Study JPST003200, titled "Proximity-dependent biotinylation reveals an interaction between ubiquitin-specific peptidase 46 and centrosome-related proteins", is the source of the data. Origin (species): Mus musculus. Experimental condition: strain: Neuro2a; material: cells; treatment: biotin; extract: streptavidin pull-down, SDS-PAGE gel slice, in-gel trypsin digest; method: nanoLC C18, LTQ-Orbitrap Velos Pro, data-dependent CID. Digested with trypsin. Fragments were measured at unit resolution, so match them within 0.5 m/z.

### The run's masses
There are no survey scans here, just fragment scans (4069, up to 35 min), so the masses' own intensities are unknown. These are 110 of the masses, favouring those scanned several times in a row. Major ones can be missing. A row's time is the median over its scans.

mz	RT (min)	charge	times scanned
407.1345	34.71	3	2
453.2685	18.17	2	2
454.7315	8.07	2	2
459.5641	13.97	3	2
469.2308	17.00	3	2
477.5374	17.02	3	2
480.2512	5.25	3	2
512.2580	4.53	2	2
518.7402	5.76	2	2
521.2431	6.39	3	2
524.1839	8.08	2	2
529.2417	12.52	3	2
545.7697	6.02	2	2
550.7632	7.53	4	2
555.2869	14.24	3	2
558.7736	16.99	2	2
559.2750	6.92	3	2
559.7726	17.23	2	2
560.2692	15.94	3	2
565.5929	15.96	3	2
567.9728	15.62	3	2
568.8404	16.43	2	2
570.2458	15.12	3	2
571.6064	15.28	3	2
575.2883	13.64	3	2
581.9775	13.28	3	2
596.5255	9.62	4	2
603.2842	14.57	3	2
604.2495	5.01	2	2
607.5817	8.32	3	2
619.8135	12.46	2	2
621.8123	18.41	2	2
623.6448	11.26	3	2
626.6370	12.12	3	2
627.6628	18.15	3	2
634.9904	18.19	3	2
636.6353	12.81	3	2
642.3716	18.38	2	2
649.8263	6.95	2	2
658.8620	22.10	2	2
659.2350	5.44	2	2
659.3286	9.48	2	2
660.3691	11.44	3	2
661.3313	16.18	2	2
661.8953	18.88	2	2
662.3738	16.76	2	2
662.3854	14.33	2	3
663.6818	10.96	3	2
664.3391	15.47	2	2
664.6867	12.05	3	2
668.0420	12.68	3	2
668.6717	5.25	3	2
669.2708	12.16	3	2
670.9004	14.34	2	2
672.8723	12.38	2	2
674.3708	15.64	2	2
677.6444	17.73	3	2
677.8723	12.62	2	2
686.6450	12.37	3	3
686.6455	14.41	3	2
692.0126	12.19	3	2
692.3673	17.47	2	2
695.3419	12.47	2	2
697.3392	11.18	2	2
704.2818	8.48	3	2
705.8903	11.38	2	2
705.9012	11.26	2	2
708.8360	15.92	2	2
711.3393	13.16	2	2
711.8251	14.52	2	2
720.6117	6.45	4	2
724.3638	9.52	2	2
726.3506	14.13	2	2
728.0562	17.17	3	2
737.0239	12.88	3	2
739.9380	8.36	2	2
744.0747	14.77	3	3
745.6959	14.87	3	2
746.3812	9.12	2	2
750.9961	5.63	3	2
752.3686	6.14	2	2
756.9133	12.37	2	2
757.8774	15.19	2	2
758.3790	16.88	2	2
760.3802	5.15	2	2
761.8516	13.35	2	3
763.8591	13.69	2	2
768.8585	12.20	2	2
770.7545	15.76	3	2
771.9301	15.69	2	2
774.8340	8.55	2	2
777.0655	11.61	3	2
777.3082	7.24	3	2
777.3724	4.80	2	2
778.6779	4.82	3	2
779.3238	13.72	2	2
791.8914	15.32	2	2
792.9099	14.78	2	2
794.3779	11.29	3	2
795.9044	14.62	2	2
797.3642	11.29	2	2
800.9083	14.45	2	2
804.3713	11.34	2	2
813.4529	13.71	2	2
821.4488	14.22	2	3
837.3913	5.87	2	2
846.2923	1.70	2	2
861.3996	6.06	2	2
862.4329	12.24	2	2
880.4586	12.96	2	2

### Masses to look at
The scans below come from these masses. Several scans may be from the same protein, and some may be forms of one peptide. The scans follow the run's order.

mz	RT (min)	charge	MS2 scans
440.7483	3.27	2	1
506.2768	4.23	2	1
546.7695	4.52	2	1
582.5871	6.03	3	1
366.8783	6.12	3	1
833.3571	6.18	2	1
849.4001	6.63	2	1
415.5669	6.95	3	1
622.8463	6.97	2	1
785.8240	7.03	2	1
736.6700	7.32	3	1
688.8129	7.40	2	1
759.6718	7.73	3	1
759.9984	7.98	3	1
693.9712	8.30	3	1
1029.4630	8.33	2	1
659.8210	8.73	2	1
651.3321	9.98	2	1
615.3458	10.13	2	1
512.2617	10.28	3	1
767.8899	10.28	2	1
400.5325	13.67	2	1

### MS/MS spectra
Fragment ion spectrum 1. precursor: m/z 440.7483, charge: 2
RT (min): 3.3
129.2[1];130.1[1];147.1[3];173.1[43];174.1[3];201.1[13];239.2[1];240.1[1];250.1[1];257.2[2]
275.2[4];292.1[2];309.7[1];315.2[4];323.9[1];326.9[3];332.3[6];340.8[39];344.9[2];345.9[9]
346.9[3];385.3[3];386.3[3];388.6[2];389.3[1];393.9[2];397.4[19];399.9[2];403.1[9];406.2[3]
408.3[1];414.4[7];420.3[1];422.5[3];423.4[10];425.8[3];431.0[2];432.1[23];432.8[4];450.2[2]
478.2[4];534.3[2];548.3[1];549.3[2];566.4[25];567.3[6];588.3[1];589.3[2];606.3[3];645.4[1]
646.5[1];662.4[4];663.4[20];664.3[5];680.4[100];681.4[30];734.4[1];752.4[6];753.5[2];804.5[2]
Peak identities: {"y1": 147.1, "y2": 275.2, "y3": 403.1, "y4": 566.4, "y5": 680.4, "y5^2": 340.8, "y6^2": 397.4, "b2": 201.1, "b3": 315.2, "b4": 478.2, "b5": 606.3, "y3-18": 385.3, "y5-18": 662.4, "y5-17": 663.4, "b5-17": 589.3, "a2": 173.1, "prec-18^2": 432.1, "y4 isotope": 567.3, "y5-17 isotope": 664.3, "y5 isotope": 681.4}
Assignment: SLNYQKK - very strong, 99%
From: Methylcrotonoyl-CoA carboxylase beta chain, mitochondrial (Mccc2, Q3ULD5)

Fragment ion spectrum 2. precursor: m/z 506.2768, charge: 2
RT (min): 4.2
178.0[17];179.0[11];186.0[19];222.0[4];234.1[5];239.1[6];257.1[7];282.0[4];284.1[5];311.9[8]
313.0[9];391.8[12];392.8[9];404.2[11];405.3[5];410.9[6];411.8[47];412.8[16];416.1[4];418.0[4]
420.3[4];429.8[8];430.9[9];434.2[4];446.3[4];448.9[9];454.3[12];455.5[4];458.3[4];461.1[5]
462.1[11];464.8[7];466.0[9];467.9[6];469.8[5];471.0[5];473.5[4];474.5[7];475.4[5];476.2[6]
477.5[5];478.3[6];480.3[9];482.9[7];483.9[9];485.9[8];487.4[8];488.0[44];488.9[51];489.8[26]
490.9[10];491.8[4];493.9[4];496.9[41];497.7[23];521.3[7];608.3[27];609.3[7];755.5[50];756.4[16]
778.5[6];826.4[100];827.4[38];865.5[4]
Peak identities: {"y2": 234.1, "y4": 420.3, "y5": 521.3, "y6": 608.3, "y7": 755.5, "y8": 826.4, "b2": 186.0, "b3": 257.1, "b4": 404.2, "b8": 778.5, "b9": 865.5, "b3-18": 239.1, "prec-18^2": 496.9, "y6 isotope": 609.3, "y7 isotope": 756.4, "y8 isotope": 827.4}
Assignment: GKAFSTSVSK - very strong, 99%
From: Phenylalanine--tRNA ligase alpha subunit (Farsa, Q8C0C7)

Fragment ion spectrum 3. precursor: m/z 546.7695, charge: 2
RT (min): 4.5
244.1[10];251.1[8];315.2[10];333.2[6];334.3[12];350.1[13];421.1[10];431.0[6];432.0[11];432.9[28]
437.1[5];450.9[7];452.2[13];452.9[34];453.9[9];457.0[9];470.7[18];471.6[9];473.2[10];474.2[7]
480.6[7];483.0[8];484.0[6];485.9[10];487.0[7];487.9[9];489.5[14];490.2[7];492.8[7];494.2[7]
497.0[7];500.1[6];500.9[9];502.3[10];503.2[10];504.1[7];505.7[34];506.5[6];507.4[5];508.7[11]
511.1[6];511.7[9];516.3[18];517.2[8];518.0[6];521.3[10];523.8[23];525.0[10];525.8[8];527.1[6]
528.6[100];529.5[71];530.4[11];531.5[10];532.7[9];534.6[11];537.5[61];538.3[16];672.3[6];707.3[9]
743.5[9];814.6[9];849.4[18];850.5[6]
Peak identities: {"y2": 244.1, "y3": 315.2, "y5": 473.2, "y7": 672.3, "y8": 743.5, "y9": 814.6, "y10^2": 489.5, "b3": 350.1, "b4": 421.1, "b7": 707.3, "b9": 849.4, "a2": 251.1, "prec-18^2": 537.5, "b9 isotope": 850.5}
Assignment: DYAAQASAAPK - very strong, 99%
From: ATP synthase F(1) complex catalytic subunit beta, mitochondrial (Atp5f1b, P56480)

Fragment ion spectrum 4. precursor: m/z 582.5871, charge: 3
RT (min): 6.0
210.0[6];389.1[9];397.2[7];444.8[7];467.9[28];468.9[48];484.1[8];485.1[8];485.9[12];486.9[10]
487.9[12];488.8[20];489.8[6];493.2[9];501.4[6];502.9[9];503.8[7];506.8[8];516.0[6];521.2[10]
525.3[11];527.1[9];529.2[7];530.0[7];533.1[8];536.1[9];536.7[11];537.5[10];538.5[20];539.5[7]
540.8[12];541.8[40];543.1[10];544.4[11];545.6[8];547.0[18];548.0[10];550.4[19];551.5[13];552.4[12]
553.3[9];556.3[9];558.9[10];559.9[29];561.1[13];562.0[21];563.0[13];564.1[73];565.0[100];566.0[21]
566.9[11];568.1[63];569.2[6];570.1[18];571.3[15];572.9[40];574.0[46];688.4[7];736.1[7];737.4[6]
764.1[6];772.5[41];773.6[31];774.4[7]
Peak identities: {"y9^2": 484.1, "y14^2": 772.5}
Assignment: ISSC(+57.02)SDESSNSNSSRK selected as M+1 - very weak, 35%; alternatively none of these - moderate, 65%
From: Ankyrin repeat domain-containing protein 17 (Ankrd17, Q99NH0), if the peptide is right

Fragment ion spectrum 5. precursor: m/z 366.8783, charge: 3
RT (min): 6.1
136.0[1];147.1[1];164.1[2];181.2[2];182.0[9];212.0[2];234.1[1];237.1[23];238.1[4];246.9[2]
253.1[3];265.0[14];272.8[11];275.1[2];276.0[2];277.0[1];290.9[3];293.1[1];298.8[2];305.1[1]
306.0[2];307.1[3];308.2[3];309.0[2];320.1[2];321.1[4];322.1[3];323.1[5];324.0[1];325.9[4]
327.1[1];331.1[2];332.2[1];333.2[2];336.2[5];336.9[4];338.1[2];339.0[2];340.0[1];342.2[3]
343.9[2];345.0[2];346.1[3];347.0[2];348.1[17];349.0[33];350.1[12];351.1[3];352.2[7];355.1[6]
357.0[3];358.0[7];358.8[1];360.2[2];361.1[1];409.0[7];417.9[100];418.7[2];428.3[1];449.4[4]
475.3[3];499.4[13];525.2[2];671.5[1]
Peak identities: {"y4": 475.3, "y6^2": 336.2, "y7^2": 417.9, "y8^2": 499.4, "b2": 265.0, "a2": 237.1}
Assignment: TYYPVTVKK - very strong, 99%
From: Methylcrotonoyl-CoA carboxylase beta chain, mitochondrial (Mccc2, Q3ULD5)

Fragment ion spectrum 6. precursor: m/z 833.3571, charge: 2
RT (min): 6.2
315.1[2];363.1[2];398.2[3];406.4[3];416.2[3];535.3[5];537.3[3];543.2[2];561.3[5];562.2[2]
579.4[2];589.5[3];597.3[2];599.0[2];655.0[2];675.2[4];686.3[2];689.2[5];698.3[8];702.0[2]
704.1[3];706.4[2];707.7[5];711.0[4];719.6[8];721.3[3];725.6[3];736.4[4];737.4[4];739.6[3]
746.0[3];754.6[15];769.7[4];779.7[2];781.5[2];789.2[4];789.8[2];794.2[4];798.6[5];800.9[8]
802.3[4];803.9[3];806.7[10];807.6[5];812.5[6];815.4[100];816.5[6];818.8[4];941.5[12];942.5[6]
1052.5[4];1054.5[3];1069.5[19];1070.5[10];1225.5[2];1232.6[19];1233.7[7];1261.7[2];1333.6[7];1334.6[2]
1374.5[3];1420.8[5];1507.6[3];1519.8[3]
Peak identities: {"y4": 535.3, "y5": 698.3, "y6": 812.5, "y7": 941.5, "y8": 1069.5, "y9": 1232.6, "y10": 1333.6, "y11": 1420.8, "y11^2": 711.0, "y12^2": 754.6, "b6": 597.3, "b13": 1519.8, "y8-17": 1052.5, "b4-18": 315.1, "b5-18": 416.2, "b6-18": 579.4, "y7 isotope": 942.5, "y8 isotope": 1070.5, "y9 isotope": 1233.7, "y10 isotope": 1334.6}
Assignment: SASSTYQENYEQMK - very strong, 99%
From: Methylcrotonoyl-CoA carboxylase beta chain, mitochondrial (Mccc2, Q3ULD5)

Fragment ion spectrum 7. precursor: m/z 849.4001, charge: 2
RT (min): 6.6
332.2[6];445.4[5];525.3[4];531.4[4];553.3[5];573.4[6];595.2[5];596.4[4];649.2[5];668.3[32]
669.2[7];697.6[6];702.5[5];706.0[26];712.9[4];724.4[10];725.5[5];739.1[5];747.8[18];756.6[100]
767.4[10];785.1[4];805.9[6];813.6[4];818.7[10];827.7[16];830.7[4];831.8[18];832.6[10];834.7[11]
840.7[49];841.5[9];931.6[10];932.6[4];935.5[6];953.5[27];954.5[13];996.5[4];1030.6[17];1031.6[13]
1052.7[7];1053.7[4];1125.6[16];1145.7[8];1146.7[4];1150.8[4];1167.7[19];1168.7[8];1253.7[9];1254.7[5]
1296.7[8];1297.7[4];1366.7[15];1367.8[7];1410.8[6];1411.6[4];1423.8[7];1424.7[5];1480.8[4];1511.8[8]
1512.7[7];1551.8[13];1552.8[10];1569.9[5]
Peak identities: {"y4": 332.2, "y5": 445.4, "y6": 573.4, "y7": 702.5, "y8": 830.7, "y9": 931.6, "y10": 1030.6, "y11": 1167.7, "y12": 1296.7, "y13": 1410.8, "y13^2": 706.0, "y14": 1511.8, "y14^2": 756.6, "b5": 531.4, "b6": 668.3, "b7": 767.4, "b9": 996.5, "b10": 1125.6, "b11": 1253.7, "b12": 1366.7, "b13": 1423.8, "b14": 1480.8, "b15": 1551.8, "prec-18^2": 840.7, "b6 isotope": 669.2, "y9 isotope": 932.6, "y10 isotope": 1031.6, "y11 isotope": 1168.7, "b11 isotope": 1254.7, "y12 isotope": 1297.7, "b12 isotope": 1367.8, "y13 isotope": 1411.6, "b13 isotope": 1424.7, "y14 isotope": 1512.7, "b15 isotope": 1552.8}
Assignment: SVTNEDVTQEQLGGAK with a sodium ion in place of a proton (+21.982 Da) (unlocalised) - strong, 90%
From: Propionyl-CoA carboxylase beta chain, mitochondrial (Pccb, Q99MN9)

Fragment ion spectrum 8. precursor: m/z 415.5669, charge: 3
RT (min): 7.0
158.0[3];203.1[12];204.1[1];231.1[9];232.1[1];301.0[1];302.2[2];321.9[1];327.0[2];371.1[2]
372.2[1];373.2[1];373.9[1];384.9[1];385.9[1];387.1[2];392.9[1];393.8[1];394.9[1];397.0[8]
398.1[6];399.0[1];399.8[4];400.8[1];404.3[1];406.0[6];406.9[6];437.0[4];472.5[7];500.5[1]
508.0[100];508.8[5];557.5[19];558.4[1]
Peak identities: {"y7^2": 387.1, "y8^2": 437.0, "y10^2": 508.0, "y11^2": 557.5, "b2": 231.1, "a2": 203.1}
Assignment: MVAAVAC(+57.02)AKVPK - strong, 90%
From: Methylcrotonoyl-CoA carboxylase beta chain, mitochondrial (Mccc2, Q3ULD5)

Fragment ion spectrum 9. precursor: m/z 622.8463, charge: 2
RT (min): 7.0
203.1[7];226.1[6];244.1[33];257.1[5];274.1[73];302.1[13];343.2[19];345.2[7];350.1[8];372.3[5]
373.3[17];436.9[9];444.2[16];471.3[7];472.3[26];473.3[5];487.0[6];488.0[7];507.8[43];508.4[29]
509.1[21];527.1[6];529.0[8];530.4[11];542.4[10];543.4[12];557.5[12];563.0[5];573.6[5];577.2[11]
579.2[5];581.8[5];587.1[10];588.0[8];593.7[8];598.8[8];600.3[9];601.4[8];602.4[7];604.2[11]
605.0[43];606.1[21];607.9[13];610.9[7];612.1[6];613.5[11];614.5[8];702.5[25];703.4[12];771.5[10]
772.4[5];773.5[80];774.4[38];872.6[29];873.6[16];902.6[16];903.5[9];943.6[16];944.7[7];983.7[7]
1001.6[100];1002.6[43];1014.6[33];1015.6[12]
The same neutral mass as scan 8, in a different charge state and at about the same time. The peaks in common include that scan's y8^2, y10^2 and y11^2.
Peak identities: {"y2": 244.1, "y3": 343.2, "y4": 471.3, "y5": 542.4, "y6": 702.5, "y7": 773.5, "y8": 872.6, "y8^2": 436.9, "y9": 943.6, "y10": 1014.6, "y10^2": 507.8, "y11^2": 557.5, "b3": 302.1, "b4": 373.3, "b5": 472.3, "b6": 543.4, "b9": 902.6, "b10": 1001.6, "y2-18": 226.1, "a2": 203.1, "a3": 274.1, "a4": 345.2, "a5": 444.2, "b5 isotope": 473.3, "y8 isotope": 873.6, "b9 isotope": 903.5, "y9 isotope": 944.7, "b10 isotope": 1002.6, "y10 isotope": 1015.6}
Assignment: MVAAVAC(+57.02)AKVPK - very strong, 99%
From: Methylcrotonoyl-CoA carboxylase beta chain, mitochondrial (Mccc2, Q3ULD5)

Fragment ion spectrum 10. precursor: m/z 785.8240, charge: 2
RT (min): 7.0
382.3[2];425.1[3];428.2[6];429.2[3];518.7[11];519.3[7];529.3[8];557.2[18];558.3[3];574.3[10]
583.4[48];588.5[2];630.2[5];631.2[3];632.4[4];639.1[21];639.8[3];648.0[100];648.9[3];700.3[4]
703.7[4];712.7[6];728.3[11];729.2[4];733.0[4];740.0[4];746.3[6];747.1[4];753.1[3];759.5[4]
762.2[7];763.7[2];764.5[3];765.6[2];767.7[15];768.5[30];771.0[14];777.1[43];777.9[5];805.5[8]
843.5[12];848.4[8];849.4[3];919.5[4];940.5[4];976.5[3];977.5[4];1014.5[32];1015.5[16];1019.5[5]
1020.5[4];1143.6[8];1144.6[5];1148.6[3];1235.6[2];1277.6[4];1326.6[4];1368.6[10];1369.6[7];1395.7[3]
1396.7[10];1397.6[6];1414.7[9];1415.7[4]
Peak identities: {"y5": 583.4, "y7": 843.5, "y9": 1014.5, "y10": 1143.6, "y11^2": 648.0, "b3": 428.2, "b4": 557.2, "b6": 728.3, "b12": 1396.7, "y8-17": 940.5, "y11-17": 1277.6, "y11-18^2": 639.1, "a4": 529.3, "a6": 700.3, "a12": 1368.6, "prec-18^2": 777.1, "b4 isotope": 558.3, "b6 isotope": 729.2, "y9 isotope": 1015.5, "y10 isotope": 1144.6, "b12 isotope": 1397.6}
Assignment: FEEEGNPYYSSAR + a sodium ion in place of a proton (+21.982 Da) (site open) - strong, 90%
From: Methylcrotonoyl-CoA carboxylase beta chain, mitochondrial (Mccc2, Q3ULD5)

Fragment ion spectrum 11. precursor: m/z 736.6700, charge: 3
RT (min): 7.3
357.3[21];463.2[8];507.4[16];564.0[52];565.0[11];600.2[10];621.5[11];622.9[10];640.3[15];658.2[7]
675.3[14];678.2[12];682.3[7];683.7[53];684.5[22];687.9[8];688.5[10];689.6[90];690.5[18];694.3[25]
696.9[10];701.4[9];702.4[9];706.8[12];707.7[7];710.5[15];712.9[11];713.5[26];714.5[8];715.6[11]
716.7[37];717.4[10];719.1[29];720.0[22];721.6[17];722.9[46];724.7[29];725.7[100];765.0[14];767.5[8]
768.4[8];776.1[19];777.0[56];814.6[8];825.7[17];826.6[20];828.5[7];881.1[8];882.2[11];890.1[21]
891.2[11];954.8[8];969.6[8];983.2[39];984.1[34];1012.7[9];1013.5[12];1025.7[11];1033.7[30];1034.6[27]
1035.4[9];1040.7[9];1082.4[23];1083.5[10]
Peak identities: {"y3": 463.2, "y4": 600.2, "y5": 713.5, "y5^2": 357.3, "y6": 828.5, "y9": 1013.5, "y9^2": 507.4, "y10^2": 564.0, "y11^2": 621.5, "y12^2": 696.9, "y14^2": 776.1, "y15^2": 825.7, "y16^2": 890.1, "y17^2": 954.8, "y18^2": 983.2, "y19^2": 1033.7, "y19^3": 689.6, "b7": 658.2, "b11": 1082.4, "y16-18^2": 881.1, "b7-18": 640.3, "y5 isotope": 714.5, "b11 isotope": 1083.5}
Assignment: AATGEEVSAEDLGGADLHC(+57.02)RK plus a sodium ion in place of a proton (+21.982 Da), site not determined - strong, 90%
From: Methylcrotonoyl-CoA carboxylase beta chain, mitochondrial (Mccc2, Q3ULD5)

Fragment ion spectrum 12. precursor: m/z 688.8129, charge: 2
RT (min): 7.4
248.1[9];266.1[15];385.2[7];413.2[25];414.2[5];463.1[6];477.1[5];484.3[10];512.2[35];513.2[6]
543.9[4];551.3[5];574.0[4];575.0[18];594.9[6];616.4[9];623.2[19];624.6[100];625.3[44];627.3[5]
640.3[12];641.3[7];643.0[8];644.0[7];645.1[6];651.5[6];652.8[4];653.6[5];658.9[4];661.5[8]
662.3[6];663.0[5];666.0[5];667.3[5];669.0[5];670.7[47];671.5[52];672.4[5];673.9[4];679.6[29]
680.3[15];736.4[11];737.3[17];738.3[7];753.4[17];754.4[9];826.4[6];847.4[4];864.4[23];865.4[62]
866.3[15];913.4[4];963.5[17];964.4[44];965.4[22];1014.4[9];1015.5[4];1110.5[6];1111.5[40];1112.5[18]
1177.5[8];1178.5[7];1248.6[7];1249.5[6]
Peak identities: {"y3": 463.1, "y4": 623.2, "y6": 865.4, "y7": 964.4, "y8": 1111.5, "y9": 1248.6, "y9^2": 624.6, "b3": 266.1, "b4": 413.2, "b5": 512.2, "b6": 641.3, "b7": 754.4, "y6-18": 847.4, "b3-18": 248.1, "b7-17": 737.3, "a4": 385.2, "a5": 484.3, "y5 or b7-18": 736.4, "b4 isotope": 414.2, "b5 isotope": 513.2, "b7-17 isotope": 738.3, "y6 isotope": 866.3, "y7 isotope": 965.4, "y8 isotope": 1112.5, "y9 isotope": 1249.5}
Assignment: GAHFVQ(+0.98)LC(+57.02)C(+57.02)QR - weak, 50%; alternatively GAHFVQLC(+57.02)C(+57.02)Q(+0.98)R - weak, 40%
The peaks do not settle the modification site.
From: Methylcrotonoyl-CoA carboxylase beta chain, mitochondrial (Mccc2, Q3ULD5)

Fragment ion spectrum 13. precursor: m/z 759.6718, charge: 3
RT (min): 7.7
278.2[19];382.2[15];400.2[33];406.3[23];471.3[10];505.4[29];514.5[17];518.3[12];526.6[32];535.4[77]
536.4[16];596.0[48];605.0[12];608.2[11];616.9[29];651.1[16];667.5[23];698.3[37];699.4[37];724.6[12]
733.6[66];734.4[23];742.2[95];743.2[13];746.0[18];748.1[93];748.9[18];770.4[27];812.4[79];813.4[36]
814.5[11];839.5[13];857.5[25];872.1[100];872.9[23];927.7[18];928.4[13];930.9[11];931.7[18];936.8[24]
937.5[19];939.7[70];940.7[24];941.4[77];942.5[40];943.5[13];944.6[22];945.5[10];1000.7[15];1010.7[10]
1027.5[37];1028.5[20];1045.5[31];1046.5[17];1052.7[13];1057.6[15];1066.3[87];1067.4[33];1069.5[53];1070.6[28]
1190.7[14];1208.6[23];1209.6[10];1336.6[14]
Relative to scan 6, this peptide measures about 611.29 Da heavier. Recurring here: scan 6's y4, y5, y6, y7 and y8. Shifted by that mass: that scan's b6 to 1208.6 (b12 here).
Peak identities: {"y2": 278.2, "y3": 406.3, "y4": 535.4, "y5": 698.3, "y6": 812.4, "y7": 941.4, "y7^2": 471.3, "y8": 1069.5, "y9^2": 616.9, "y10^2": 667.5, "y16^2": 939.7, "b4": 400.2, "b8": 770.4, "b9": 857.5, "b10": 944.6, "b11": 1045.5, "b12": 1208.6, "b12^2": 605.0, "b13": 1336.6, "b14^2": 733.6, "b16^2": 872.1, "b17^2": 936.8, "b18^2": 1000.7, "b19^2": 1066.3, "y4-17": 518.3, "b4-18": 382.2, "b9-18": 839.5, "b11-18": 1027.5, "b11-18^2": 514.5, "b12-18^2": 596.0, "b14-18^2": 724.6, "y4 isotope": 536.4, "y6 isotope": 813.4, "y7 isotope": 942.5, "b10 isotope": 945.5, "b11-18 isotope": 1028.5, "b11 isotope": 1046.5, "y8 isotope": 1070.6, "b12 isotope": 1209.6}
Assignment: LGTQPDSASSTYQENYEQMK - very strong, 99%
From: Methylcrotonoyl-CoA carboxylase beta chain, mitochondrial (Mccc2, Q3ULD5)

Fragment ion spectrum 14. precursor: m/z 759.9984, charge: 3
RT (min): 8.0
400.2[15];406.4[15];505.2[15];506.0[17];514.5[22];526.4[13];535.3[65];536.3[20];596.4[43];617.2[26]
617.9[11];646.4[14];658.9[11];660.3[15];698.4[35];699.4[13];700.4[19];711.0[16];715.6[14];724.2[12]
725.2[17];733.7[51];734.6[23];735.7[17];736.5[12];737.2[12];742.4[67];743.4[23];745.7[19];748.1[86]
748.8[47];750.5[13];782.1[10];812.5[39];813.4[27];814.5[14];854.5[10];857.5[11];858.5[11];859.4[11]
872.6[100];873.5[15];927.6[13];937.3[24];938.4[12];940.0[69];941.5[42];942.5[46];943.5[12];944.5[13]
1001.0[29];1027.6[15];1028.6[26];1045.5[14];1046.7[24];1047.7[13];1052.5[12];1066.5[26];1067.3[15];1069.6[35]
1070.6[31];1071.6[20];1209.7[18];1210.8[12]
Against scan 13, the neutral mass is about 0.98 Da heavier. The peaks in common include that scan's b18^2, b19^2, y3, y4, y5, y6, y7 and y16^2.
Peak identities: {"y3": 406.4, "y4": 535.3, "y5": 698.4, "y6": 812.5, "y7": 941.5, "y8": 1070.6, "y16^2": 940.0, "b4": 400.2, "b9": 857.5, "b10": 944.5, "b14^2": 733.7, "b16^2": 872.6, "b18^2": 1001.0, "b19^2": 1066.5, "y8-18": 1052.5, "b11-18": 1027.6, "b11 or y18-18^2": 1045.5, "y4 isotope": 536.3, "y6 isotope": 813.4, "y8 isotope": 1071.6}
Assignment: LGTQPDSASSTYQ(+0.98)ENYEQMK - moderate, 75%; alternatively LGTQPDSASSTYQEN(+0.98)YEQMK - very weak, 10%; alternatively none of these - very weak, 15%
The peaks do not settle the modification site.
From: Methylcrotonoyl-CoA carboxylase beta chain, mitochondrial (Mccc2, Q3ULD5), if the peptide is right

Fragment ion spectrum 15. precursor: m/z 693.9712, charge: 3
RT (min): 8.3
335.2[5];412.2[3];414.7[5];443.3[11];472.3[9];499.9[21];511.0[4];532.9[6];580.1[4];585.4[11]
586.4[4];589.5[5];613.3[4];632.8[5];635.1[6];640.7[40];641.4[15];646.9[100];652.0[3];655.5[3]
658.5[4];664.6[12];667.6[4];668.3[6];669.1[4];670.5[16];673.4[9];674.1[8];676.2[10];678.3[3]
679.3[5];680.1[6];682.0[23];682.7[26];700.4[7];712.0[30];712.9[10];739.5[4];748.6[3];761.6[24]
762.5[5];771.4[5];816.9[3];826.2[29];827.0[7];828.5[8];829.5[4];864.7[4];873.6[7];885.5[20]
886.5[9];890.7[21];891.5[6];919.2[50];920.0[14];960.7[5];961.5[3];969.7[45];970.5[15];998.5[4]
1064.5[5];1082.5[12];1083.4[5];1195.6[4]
Compared with scan 11, the neutral mass is about 128.10 Da lighter. The peaks in common include that scan's b7 and b11. Shifted by that mass: that scan's y3 to 335.2 (y2 here), y4 to 472.3 (y3 here), y5 to 585.4 (y4 here), y6 to 700.4 (y5 here), y9 to 885.5 (y8 here).
Peak identities: {"y2": 335.2, "y3": 472.3, "y4": 585.4, "y5": 700.4, "y6": 771.4, "y7": 828.5, "y8": 885.5, "y8^2": 443.3, "y9": 998.5, "y9^2": 499.9, "y11^2": 632.8, "y12^2": 668.3, "y13^2": 712.0, "y14^2": 761.6, "y15^2": 826.2, "y16^2": 890.7, "y17^2": 919.2, "y18^2": 969.7, "y18^3": 646.9, "y19^3": 670.5, "b7": 658.5, "b11": 1082.5, "b12": 1195.6, "b14^2": 655.5, "b18^2": 873.6, "b5-18": 412.2, "b11-18": 1064.5, "b15-18^2": 682.0, "y4 isotope": 586.4, "y7 isotope": 829.5, "y8 isotope": 886.5, "b11 isotope": 1083.4}
Assignment: AATGEEVSAEDLGGADLHC(+57.02)R with a sodium ion in place of a proton (+21.982 Da); the site is not settled - strong, 90%
From: Methylcrotonoyl-CoA carboxylase beta chain, mitochondrial (Mccc2, Q3ULD5)

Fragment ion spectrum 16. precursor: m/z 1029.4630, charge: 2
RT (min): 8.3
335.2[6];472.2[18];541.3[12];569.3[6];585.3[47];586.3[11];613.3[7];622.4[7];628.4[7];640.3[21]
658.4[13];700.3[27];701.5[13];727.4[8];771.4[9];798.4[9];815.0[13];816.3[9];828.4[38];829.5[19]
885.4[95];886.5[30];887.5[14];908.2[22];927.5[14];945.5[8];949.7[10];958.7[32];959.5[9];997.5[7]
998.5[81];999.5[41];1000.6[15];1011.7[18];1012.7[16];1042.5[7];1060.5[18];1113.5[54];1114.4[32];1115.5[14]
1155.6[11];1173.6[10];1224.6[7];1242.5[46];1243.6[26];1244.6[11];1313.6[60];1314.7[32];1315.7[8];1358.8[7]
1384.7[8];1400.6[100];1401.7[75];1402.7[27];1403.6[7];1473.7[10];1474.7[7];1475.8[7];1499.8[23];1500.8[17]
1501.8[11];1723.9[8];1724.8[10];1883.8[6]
Compared with scan 15, this peptide measures about 21.98 Da lighter. The peaks in common include that scan's y2, y3, y4, y5, y6, y7, y8 and y9. Shifted by that mass, divided by the ion's charge: scan 15's b11 to 1060.5, b12 to 1173.6, y15^2 to 815.0, y17^2 to 908.2, y18^2 to 958.7.
Peak identities: {"y2": 335.2, "y3": 472.2, "y4": 585.3, "y5": 700.3, "y6": 771.4, "y7": 828.4, "y8": 885.4, "y9": 998.5, "y10": 1113.5, "y11": 1242.5, "y12": 1313.6, "y13": 1400.6, "y14": 1499.8, "y15^2": 815.0, "y17^2": 908.2, "y18^2": 958.7, "b7": 658.4, "b9": 816.3, "b10": 945.5, "b11": 1060.5, "b12": 1173.6, "b16": 1473.7, "b18": 1723.9, "b19": 1883.8, "y11-18": 1224.6, "y18-18^2": 949.7, "b6-18": 541.3, "b7-18": 640.3, "b8-18": 727.4, "b9-18": 798.4, "b10-18": 927.5, "b11-18": 1042.5, "b12-18": 1155.6, "y4 isotope": 586.3, "y5 isotope": 701.5, "y7 isotope": 829.5, "y8 isotope": 886.5, "y9 isotope": 999.5, "y10 isotope": 1114.4, "y11 isotope": 1243.6, "y12 isotope": 1314.7, "y13 isotope": 1401.7, "b16 isotope": 1474.7, "y14 isotope": 1500.8, "b18 isotope": 1724.8}
Assignment: AATGEEVSAEDLGGADLHC(+57.02)R - very strong, 99%
From: Methylcrotonoyl-CoA carboxylase beta chain, mitochondrial (Mccc2, Q3ULD5)

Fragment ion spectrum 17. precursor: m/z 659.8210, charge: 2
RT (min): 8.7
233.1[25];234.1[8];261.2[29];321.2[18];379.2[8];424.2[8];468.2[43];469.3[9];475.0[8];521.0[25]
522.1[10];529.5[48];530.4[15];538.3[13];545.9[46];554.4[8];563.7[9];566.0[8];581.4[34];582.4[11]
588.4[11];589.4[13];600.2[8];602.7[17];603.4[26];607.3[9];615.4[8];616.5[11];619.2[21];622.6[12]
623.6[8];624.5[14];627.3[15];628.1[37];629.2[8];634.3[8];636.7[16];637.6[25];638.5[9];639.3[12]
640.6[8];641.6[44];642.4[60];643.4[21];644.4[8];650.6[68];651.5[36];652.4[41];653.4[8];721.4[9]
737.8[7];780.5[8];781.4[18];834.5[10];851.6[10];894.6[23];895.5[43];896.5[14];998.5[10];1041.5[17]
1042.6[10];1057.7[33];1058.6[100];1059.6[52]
Peak identities: {"y3": 321.2, "y4": 468.2, "y5": 581.4, "y6": 652.4, "y7": 781.4, "y8": 895.5, "y9": 1058.6, "y10^2": 603.4, "b2": 261.2, "b3": 424.2, "b4": 538.3, "b7": 851.6, "b8": 998.5, "y9-17": 1041.5, "b6-17": 721.4, "b7-17": 834.5, "a2": 233.1, "prec-18^2": 650.6, "y4 isotope": 469.3, "y5 isotope": 582.4, "y6 isotope": 653.4, "y8 isotope": 896.5, "y9-17 isotope": 1042.6, "y9 isotope": 1059.6}
Assignment: IFYNQ(+0.98)AIM(+15.99)SSK - strong, 95%
From: Methylcrotonoyl-CoA carboxylase beta chain, mitochondrial (Mccc2, Q3ULD5)

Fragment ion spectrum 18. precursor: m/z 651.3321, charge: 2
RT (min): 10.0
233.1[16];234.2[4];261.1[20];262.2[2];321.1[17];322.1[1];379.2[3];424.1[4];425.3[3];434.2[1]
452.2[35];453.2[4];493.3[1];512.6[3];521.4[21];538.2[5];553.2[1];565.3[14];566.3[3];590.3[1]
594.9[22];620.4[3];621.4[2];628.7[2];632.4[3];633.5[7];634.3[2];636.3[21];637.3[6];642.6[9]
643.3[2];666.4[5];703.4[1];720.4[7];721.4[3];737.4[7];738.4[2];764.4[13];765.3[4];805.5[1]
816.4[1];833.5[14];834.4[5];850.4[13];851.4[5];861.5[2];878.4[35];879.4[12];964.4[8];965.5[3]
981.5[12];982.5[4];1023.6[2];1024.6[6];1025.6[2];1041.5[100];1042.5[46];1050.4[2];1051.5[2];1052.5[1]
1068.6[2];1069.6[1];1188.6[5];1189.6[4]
Compared with scan 17, this peptide measures about 16.98 Da lighter. Recurring here: that scan's b2, b3, b4 and y3. Moved by the same mass, divided by the ion's charge: that scan's b8 to 981.5, y7 to 764.4, y8 to 878.4, y9 to 1041.5, y10^2 to 594.9.
Peak identities: {"y2": 234.2, "y3": 321.1, "y4": 452.2, "y5": 565.3, "y6": 636.3, "y7": 764.4, "y8": 878.4, "y9": 1041.5, "y9^2": 521.4, "y10": 1188.6, "y10^2": 594.9, "b2": 261.1, "b3": 424.1, "b4": 538.2, "b5": 666.4, "b6": 737.4, "b7": 850.4, "b8": 981.5, "b9": 1068.6, "y9-17": 1024.6, "b6-17": 720.4, "b7-17": 833.5, "b8-17": 964.4, "a2": 233.1, "prec-18^2": 642.6, "y4 isotope": 453.2, "y5 isotope": 566.3, "y6 isotope": 637.3, "b6-17 isotope": 721.4, "b6 isotope": 738.4, "y7 isotope": 765.3, "b7-17 isotope": 834.4, "b7 isotope": 851.4, "y8 isotope": 879.4, "b8-17 isotope": 965.5, "b8 isotope": 982.5, "y9-17 isotope": 1025.6, "y9 isotope": 1042.5, "b9 isotope": 1069.6, "y10 isotope": 1189.6}
Assignment: IFYNQAIMSSK - very strong, 99%
From: Methylcrotonoyl-CoA carboxylase beta chain, mitochondrial (Mccc2, Q3ULD5)

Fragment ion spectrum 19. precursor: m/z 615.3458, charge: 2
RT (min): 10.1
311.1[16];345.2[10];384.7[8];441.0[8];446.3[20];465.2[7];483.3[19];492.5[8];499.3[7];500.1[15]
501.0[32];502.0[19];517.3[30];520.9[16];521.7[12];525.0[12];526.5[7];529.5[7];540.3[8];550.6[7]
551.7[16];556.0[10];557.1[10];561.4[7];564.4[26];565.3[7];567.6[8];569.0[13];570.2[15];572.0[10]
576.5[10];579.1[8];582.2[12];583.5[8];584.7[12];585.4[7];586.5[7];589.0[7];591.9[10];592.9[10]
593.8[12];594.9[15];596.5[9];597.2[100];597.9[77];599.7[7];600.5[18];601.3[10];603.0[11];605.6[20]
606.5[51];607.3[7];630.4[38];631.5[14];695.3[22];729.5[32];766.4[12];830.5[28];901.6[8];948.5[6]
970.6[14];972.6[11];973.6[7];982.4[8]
Peak identities: {"y3": 345.2, "y4": 446.3, "y5": 517.3, "y6": 630.4, "y7": 729.5, "y8": 830.5, "y9": 901.6, "y10": 972.6, "y5-18": 499.3, "b3-18": 311.1, "b5-18": 483.3, "b7-18": 695.3, "b8-18": 766.4, "prec-18^2": 606.5, "y6 isotope": 631.5, "y10 isotope": 973.6}
Assignment: EQAATVLATVAR - very strong, 99%
From: Methylcrotonoyl-CoA carboxylase beta chain, mitochondrial (Mccc2, Q3ULD5)

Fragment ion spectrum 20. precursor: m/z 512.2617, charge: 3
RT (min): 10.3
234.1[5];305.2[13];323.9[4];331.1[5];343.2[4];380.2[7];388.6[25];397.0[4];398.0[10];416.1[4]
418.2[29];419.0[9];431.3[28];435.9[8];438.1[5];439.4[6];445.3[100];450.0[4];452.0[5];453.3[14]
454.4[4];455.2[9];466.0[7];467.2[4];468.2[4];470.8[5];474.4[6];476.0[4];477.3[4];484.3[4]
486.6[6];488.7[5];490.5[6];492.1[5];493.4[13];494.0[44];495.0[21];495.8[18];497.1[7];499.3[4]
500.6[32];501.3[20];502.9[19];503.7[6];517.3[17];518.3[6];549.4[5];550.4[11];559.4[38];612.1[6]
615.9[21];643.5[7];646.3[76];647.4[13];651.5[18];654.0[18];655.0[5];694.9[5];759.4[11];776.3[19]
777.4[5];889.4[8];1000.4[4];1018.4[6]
Peak identities: {"y2": 234.1, "y3": 305.2, "y4": 418.2, "y5": 517.3, "y6": 646.3, "y7": 759.4, "b4": 501.3, "b5^2": 331.1, "b6": 776.3, "b6^2": 388.6, "b7": 889.4, "b7^2": 445.3, "b8": 1018.4, "b9^2": 559.4, "b10^2": 615.9, "b11^2": 651.5, "b12^2": 694.9, "y5-18": 499.3, "b4-17": 484.3, "b8-18": 1000.4, "b8-18^2": 500.6, "b9-18^2": 550.4, "y4 isotope": 419.0, "y5 isotope": 518.3, "y6 isotope": 647.4, "b6 isotope": 777.4}
Assignment: ARIC(+57.02)C(+57.02)DLEVLASK - very strong, 99%
From: Propionyl-CoA carboxylase beta chain, mitochondrial (Pccb, Q99MN9)

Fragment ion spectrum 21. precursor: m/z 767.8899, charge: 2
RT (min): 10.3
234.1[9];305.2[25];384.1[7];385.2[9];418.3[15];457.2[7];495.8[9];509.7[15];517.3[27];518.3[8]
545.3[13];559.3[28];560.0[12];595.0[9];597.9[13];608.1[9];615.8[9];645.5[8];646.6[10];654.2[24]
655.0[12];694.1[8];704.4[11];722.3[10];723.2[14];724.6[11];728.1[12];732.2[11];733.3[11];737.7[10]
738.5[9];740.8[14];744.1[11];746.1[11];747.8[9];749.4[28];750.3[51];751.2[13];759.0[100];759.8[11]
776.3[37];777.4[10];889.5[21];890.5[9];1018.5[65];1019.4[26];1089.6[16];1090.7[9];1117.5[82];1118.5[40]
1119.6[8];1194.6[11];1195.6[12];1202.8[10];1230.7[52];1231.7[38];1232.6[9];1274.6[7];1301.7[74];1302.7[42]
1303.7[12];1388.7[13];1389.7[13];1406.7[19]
Same neutral mass as scan 20, at another charge and at about the same time. Recurring here: scan 20's b6, b7, b8, b9^2, y2, y3, y4 and y5.
Peak identities: {"y2": 234.1, "y3": 305.2, "y4": 418.3, "y5": 517.3, "y10": 1194.6, "y10^2": 597.9, "b6": 776.3, "b7": 889.5, "b8": 1018.5, "b9": 1117.5, "b9^2": 559.3, "b10": 1230.7, "b11": 1301.7, "b12": 1388.7, "y11-18^2": 645.5, "a9": 1089.6, "prec-18^2": 759.0, "y5 isotope": 518.3, "b6 isotope": 777.4, "b7 isotope": 890.5, "b8 isotope": 1019.4, "b9 isotope": 1118.5, "b10 isotope": 1231.7, "b11 isotope": 1302.7, "b12 isotope": 1389.7}
Assignment: ARIC(+57.02)C(+57.02)DLEVLASK - very strong, 99%
From: Propionyl-CoA carboxylase beta chain, mitochondrial (Pccb, Q99MN9)

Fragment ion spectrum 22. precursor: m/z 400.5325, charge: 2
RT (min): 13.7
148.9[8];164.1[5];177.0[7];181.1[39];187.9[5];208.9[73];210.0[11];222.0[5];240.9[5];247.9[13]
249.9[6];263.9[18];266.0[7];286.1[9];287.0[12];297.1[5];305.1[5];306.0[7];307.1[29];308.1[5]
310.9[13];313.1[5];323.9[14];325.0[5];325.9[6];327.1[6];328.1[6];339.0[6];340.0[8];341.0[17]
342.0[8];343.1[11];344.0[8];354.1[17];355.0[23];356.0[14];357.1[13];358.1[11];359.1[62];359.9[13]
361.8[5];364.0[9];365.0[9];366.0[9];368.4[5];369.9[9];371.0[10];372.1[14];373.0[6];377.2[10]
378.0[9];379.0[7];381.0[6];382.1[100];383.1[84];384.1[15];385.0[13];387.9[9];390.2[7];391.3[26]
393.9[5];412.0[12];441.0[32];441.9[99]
Peak identities: none
Assignment: not identified

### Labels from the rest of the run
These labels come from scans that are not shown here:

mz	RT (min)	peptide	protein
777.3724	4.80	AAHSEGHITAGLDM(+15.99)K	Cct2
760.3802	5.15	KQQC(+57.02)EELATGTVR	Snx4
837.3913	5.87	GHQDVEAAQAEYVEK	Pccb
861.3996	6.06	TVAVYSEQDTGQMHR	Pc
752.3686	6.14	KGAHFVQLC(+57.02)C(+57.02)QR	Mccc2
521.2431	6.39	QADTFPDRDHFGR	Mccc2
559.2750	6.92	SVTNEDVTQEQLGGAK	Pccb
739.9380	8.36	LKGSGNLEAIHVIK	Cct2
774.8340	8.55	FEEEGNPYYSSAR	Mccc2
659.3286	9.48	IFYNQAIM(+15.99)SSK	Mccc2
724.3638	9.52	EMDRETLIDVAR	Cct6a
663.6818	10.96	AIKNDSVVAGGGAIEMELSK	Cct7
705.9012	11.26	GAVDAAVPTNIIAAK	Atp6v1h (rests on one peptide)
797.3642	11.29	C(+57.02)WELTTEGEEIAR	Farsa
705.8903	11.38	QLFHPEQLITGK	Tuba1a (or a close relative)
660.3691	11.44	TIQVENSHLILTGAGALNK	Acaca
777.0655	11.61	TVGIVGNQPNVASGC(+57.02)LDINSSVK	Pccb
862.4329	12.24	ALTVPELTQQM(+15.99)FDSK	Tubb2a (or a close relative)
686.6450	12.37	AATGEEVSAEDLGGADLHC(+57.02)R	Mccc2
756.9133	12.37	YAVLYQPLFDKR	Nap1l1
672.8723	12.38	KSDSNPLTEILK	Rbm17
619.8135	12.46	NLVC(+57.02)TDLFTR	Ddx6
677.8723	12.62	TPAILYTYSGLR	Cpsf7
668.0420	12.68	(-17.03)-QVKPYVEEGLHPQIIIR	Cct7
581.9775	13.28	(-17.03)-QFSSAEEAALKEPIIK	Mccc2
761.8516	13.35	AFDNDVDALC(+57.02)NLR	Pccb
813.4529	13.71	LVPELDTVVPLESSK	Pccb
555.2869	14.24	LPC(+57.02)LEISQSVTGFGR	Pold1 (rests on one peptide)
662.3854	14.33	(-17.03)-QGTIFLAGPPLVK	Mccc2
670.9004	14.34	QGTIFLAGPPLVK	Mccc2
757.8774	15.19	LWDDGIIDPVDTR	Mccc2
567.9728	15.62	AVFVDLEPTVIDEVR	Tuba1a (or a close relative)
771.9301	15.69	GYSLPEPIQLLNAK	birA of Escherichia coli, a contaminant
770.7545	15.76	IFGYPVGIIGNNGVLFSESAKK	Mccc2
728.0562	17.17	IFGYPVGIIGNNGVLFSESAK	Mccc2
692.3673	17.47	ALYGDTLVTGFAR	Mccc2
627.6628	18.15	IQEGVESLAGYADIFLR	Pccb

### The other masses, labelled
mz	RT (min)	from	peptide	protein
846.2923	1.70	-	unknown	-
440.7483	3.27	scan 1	SLNYQKK	Mccc2
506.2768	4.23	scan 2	GKAFSTSVSK	Farsa
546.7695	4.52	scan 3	DYAAQASAAPK	Atp5f1b
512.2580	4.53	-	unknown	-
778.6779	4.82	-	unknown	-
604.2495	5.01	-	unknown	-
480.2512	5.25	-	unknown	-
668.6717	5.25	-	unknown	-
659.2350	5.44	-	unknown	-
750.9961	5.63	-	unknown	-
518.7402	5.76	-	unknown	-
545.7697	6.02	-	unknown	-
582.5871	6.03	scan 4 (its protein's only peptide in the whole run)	ISSC(+57.02)SDESSNSNSSRK selected as M+1 (only a guess)	Ankrd17, if the peptide is right (rests on one peptide)
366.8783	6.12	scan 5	TYYPVTVKK	Mccc2
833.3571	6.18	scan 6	SASSTYQENYEQMK	Mccc2
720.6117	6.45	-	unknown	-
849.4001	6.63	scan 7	SVTNEDVTQEQLGGAK plus a sodium ion in place of a proton (+21.982 Da), site not determined	Pccb
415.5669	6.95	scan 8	MVAAVAC(+57.02)AKVPK	Mccc2
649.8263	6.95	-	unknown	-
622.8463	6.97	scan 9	MVAAVAC(+57.02)AKVPK	Mccc2
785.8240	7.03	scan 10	FEEEGNPYYSSAR with a sodium ion in place of a proton (+21.982 Da) (unlocalised)	Mccc2
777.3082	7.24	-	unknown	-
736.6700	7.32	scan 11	AATGEEVSAEDLGGADLHC(+57.02)RK plus a sodium ion in place of a proton (+21.982 Da), site not determined	Mccc2
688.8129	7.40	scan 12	GAHFVQ(+0.98)LC(+57.02)C(+57.02)QR (site uncertain)	Mccc2
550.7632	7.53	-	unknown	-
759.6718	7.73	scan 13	LGTQPDSASSTYQENYEQMK	Mccc2
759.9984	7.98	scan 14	LGTQPDSASSTYQ(+0.98)ENYEQMK (uncertain)	Mccc2, if the peptide is right
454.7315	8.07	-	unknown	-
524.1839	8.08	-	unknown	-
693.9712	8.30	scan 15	AATGEEVSAEDLGGADLHC(+57.02)R plus a sodium ion in place of a proton (+21.982 Da), site not determined	Mccc2
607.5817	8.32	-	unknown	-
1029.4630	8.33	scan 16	AATGEEVSAEDLGGADLHC(+57.02)R	Mccc2
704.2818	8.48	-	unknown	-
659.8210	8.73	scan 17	IFYNQ(+0.98)AIM(+15.99)SSK	Mccc2
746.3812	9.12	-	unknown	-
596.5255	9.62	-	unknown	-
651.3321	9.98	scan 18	IFYNQAIMSSK	Mccc2
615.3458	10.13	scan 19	EQAATVLATVAR	Mccc2
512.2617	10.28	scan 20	ARIC(+57.02)C(+57.02)DLEVLASK	Pccb
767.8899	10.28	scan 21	ARIC(+57.02)C(+57.02)DLEVLASK	Pccb
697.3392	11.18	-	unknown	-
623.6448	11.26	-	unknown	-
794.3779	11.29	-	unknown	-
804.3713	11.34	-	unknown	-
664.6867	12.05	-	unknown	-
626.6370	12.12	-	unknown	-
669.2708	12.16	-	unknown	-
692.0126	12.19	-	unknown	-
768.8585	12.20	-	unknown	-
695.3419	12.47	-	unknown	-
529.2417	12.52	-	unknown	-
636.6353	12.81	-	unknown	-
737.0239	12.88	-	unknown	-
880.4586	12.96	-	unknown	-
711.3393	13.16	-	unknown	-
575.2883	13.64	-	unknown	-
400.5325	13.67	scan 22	unknown	-
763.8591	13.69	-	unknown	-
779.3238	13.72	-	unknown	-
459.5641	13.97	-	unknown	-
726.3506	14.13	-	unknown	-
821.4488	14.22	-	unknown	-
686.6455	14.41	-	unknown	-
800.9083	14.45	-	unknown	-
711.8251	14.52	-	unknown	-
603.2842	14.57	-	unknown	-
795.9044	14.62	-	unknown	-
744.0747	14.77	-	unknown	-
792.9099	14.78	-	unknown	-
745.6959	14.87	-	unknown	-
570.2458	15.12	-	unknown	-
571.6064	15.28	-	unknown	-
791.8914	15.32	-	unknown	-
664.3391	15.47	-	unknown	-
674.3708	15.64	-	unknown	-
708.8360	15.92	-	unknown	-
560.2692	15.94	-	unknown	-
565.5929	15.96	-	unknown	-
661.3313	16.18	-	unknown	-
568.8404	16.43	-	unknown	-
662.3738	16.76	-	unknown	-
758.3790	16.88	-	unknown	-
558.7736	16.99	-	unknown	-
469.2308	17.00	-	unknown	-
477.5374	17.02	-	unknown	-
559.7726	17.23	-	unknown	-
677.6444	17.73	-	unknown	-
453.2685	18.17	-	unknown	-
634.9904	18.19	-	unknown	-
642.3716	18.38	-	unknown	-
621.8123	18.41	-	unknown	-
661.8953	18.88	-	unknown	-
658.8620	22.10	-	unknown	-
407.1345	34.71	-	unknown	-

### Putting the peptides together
- Scans 1, 5, 6, 8, 9, 10, 11, 12, 13, 15, 16, 17, 18 and 19: 11 peptides of Methylcrotonoyl-CoA carboxylase beta chain, mitochondrial (Mccc2, Q3ULD5). These scans cover residues 31-50, 144-152, 194-204, 249-269, 293-299, 384-394, 425-436, 476-487 and 513-525 of its 563 residues. Scan 14 may belong here too.
- Scans 7, 20 and 21: 2 peptides of Propionyl-CoA carboxylase beta chain, mitochondrial (Pccb, Q99MN9). These scans cover residues 235-250 and 515-527 of its 541 residues.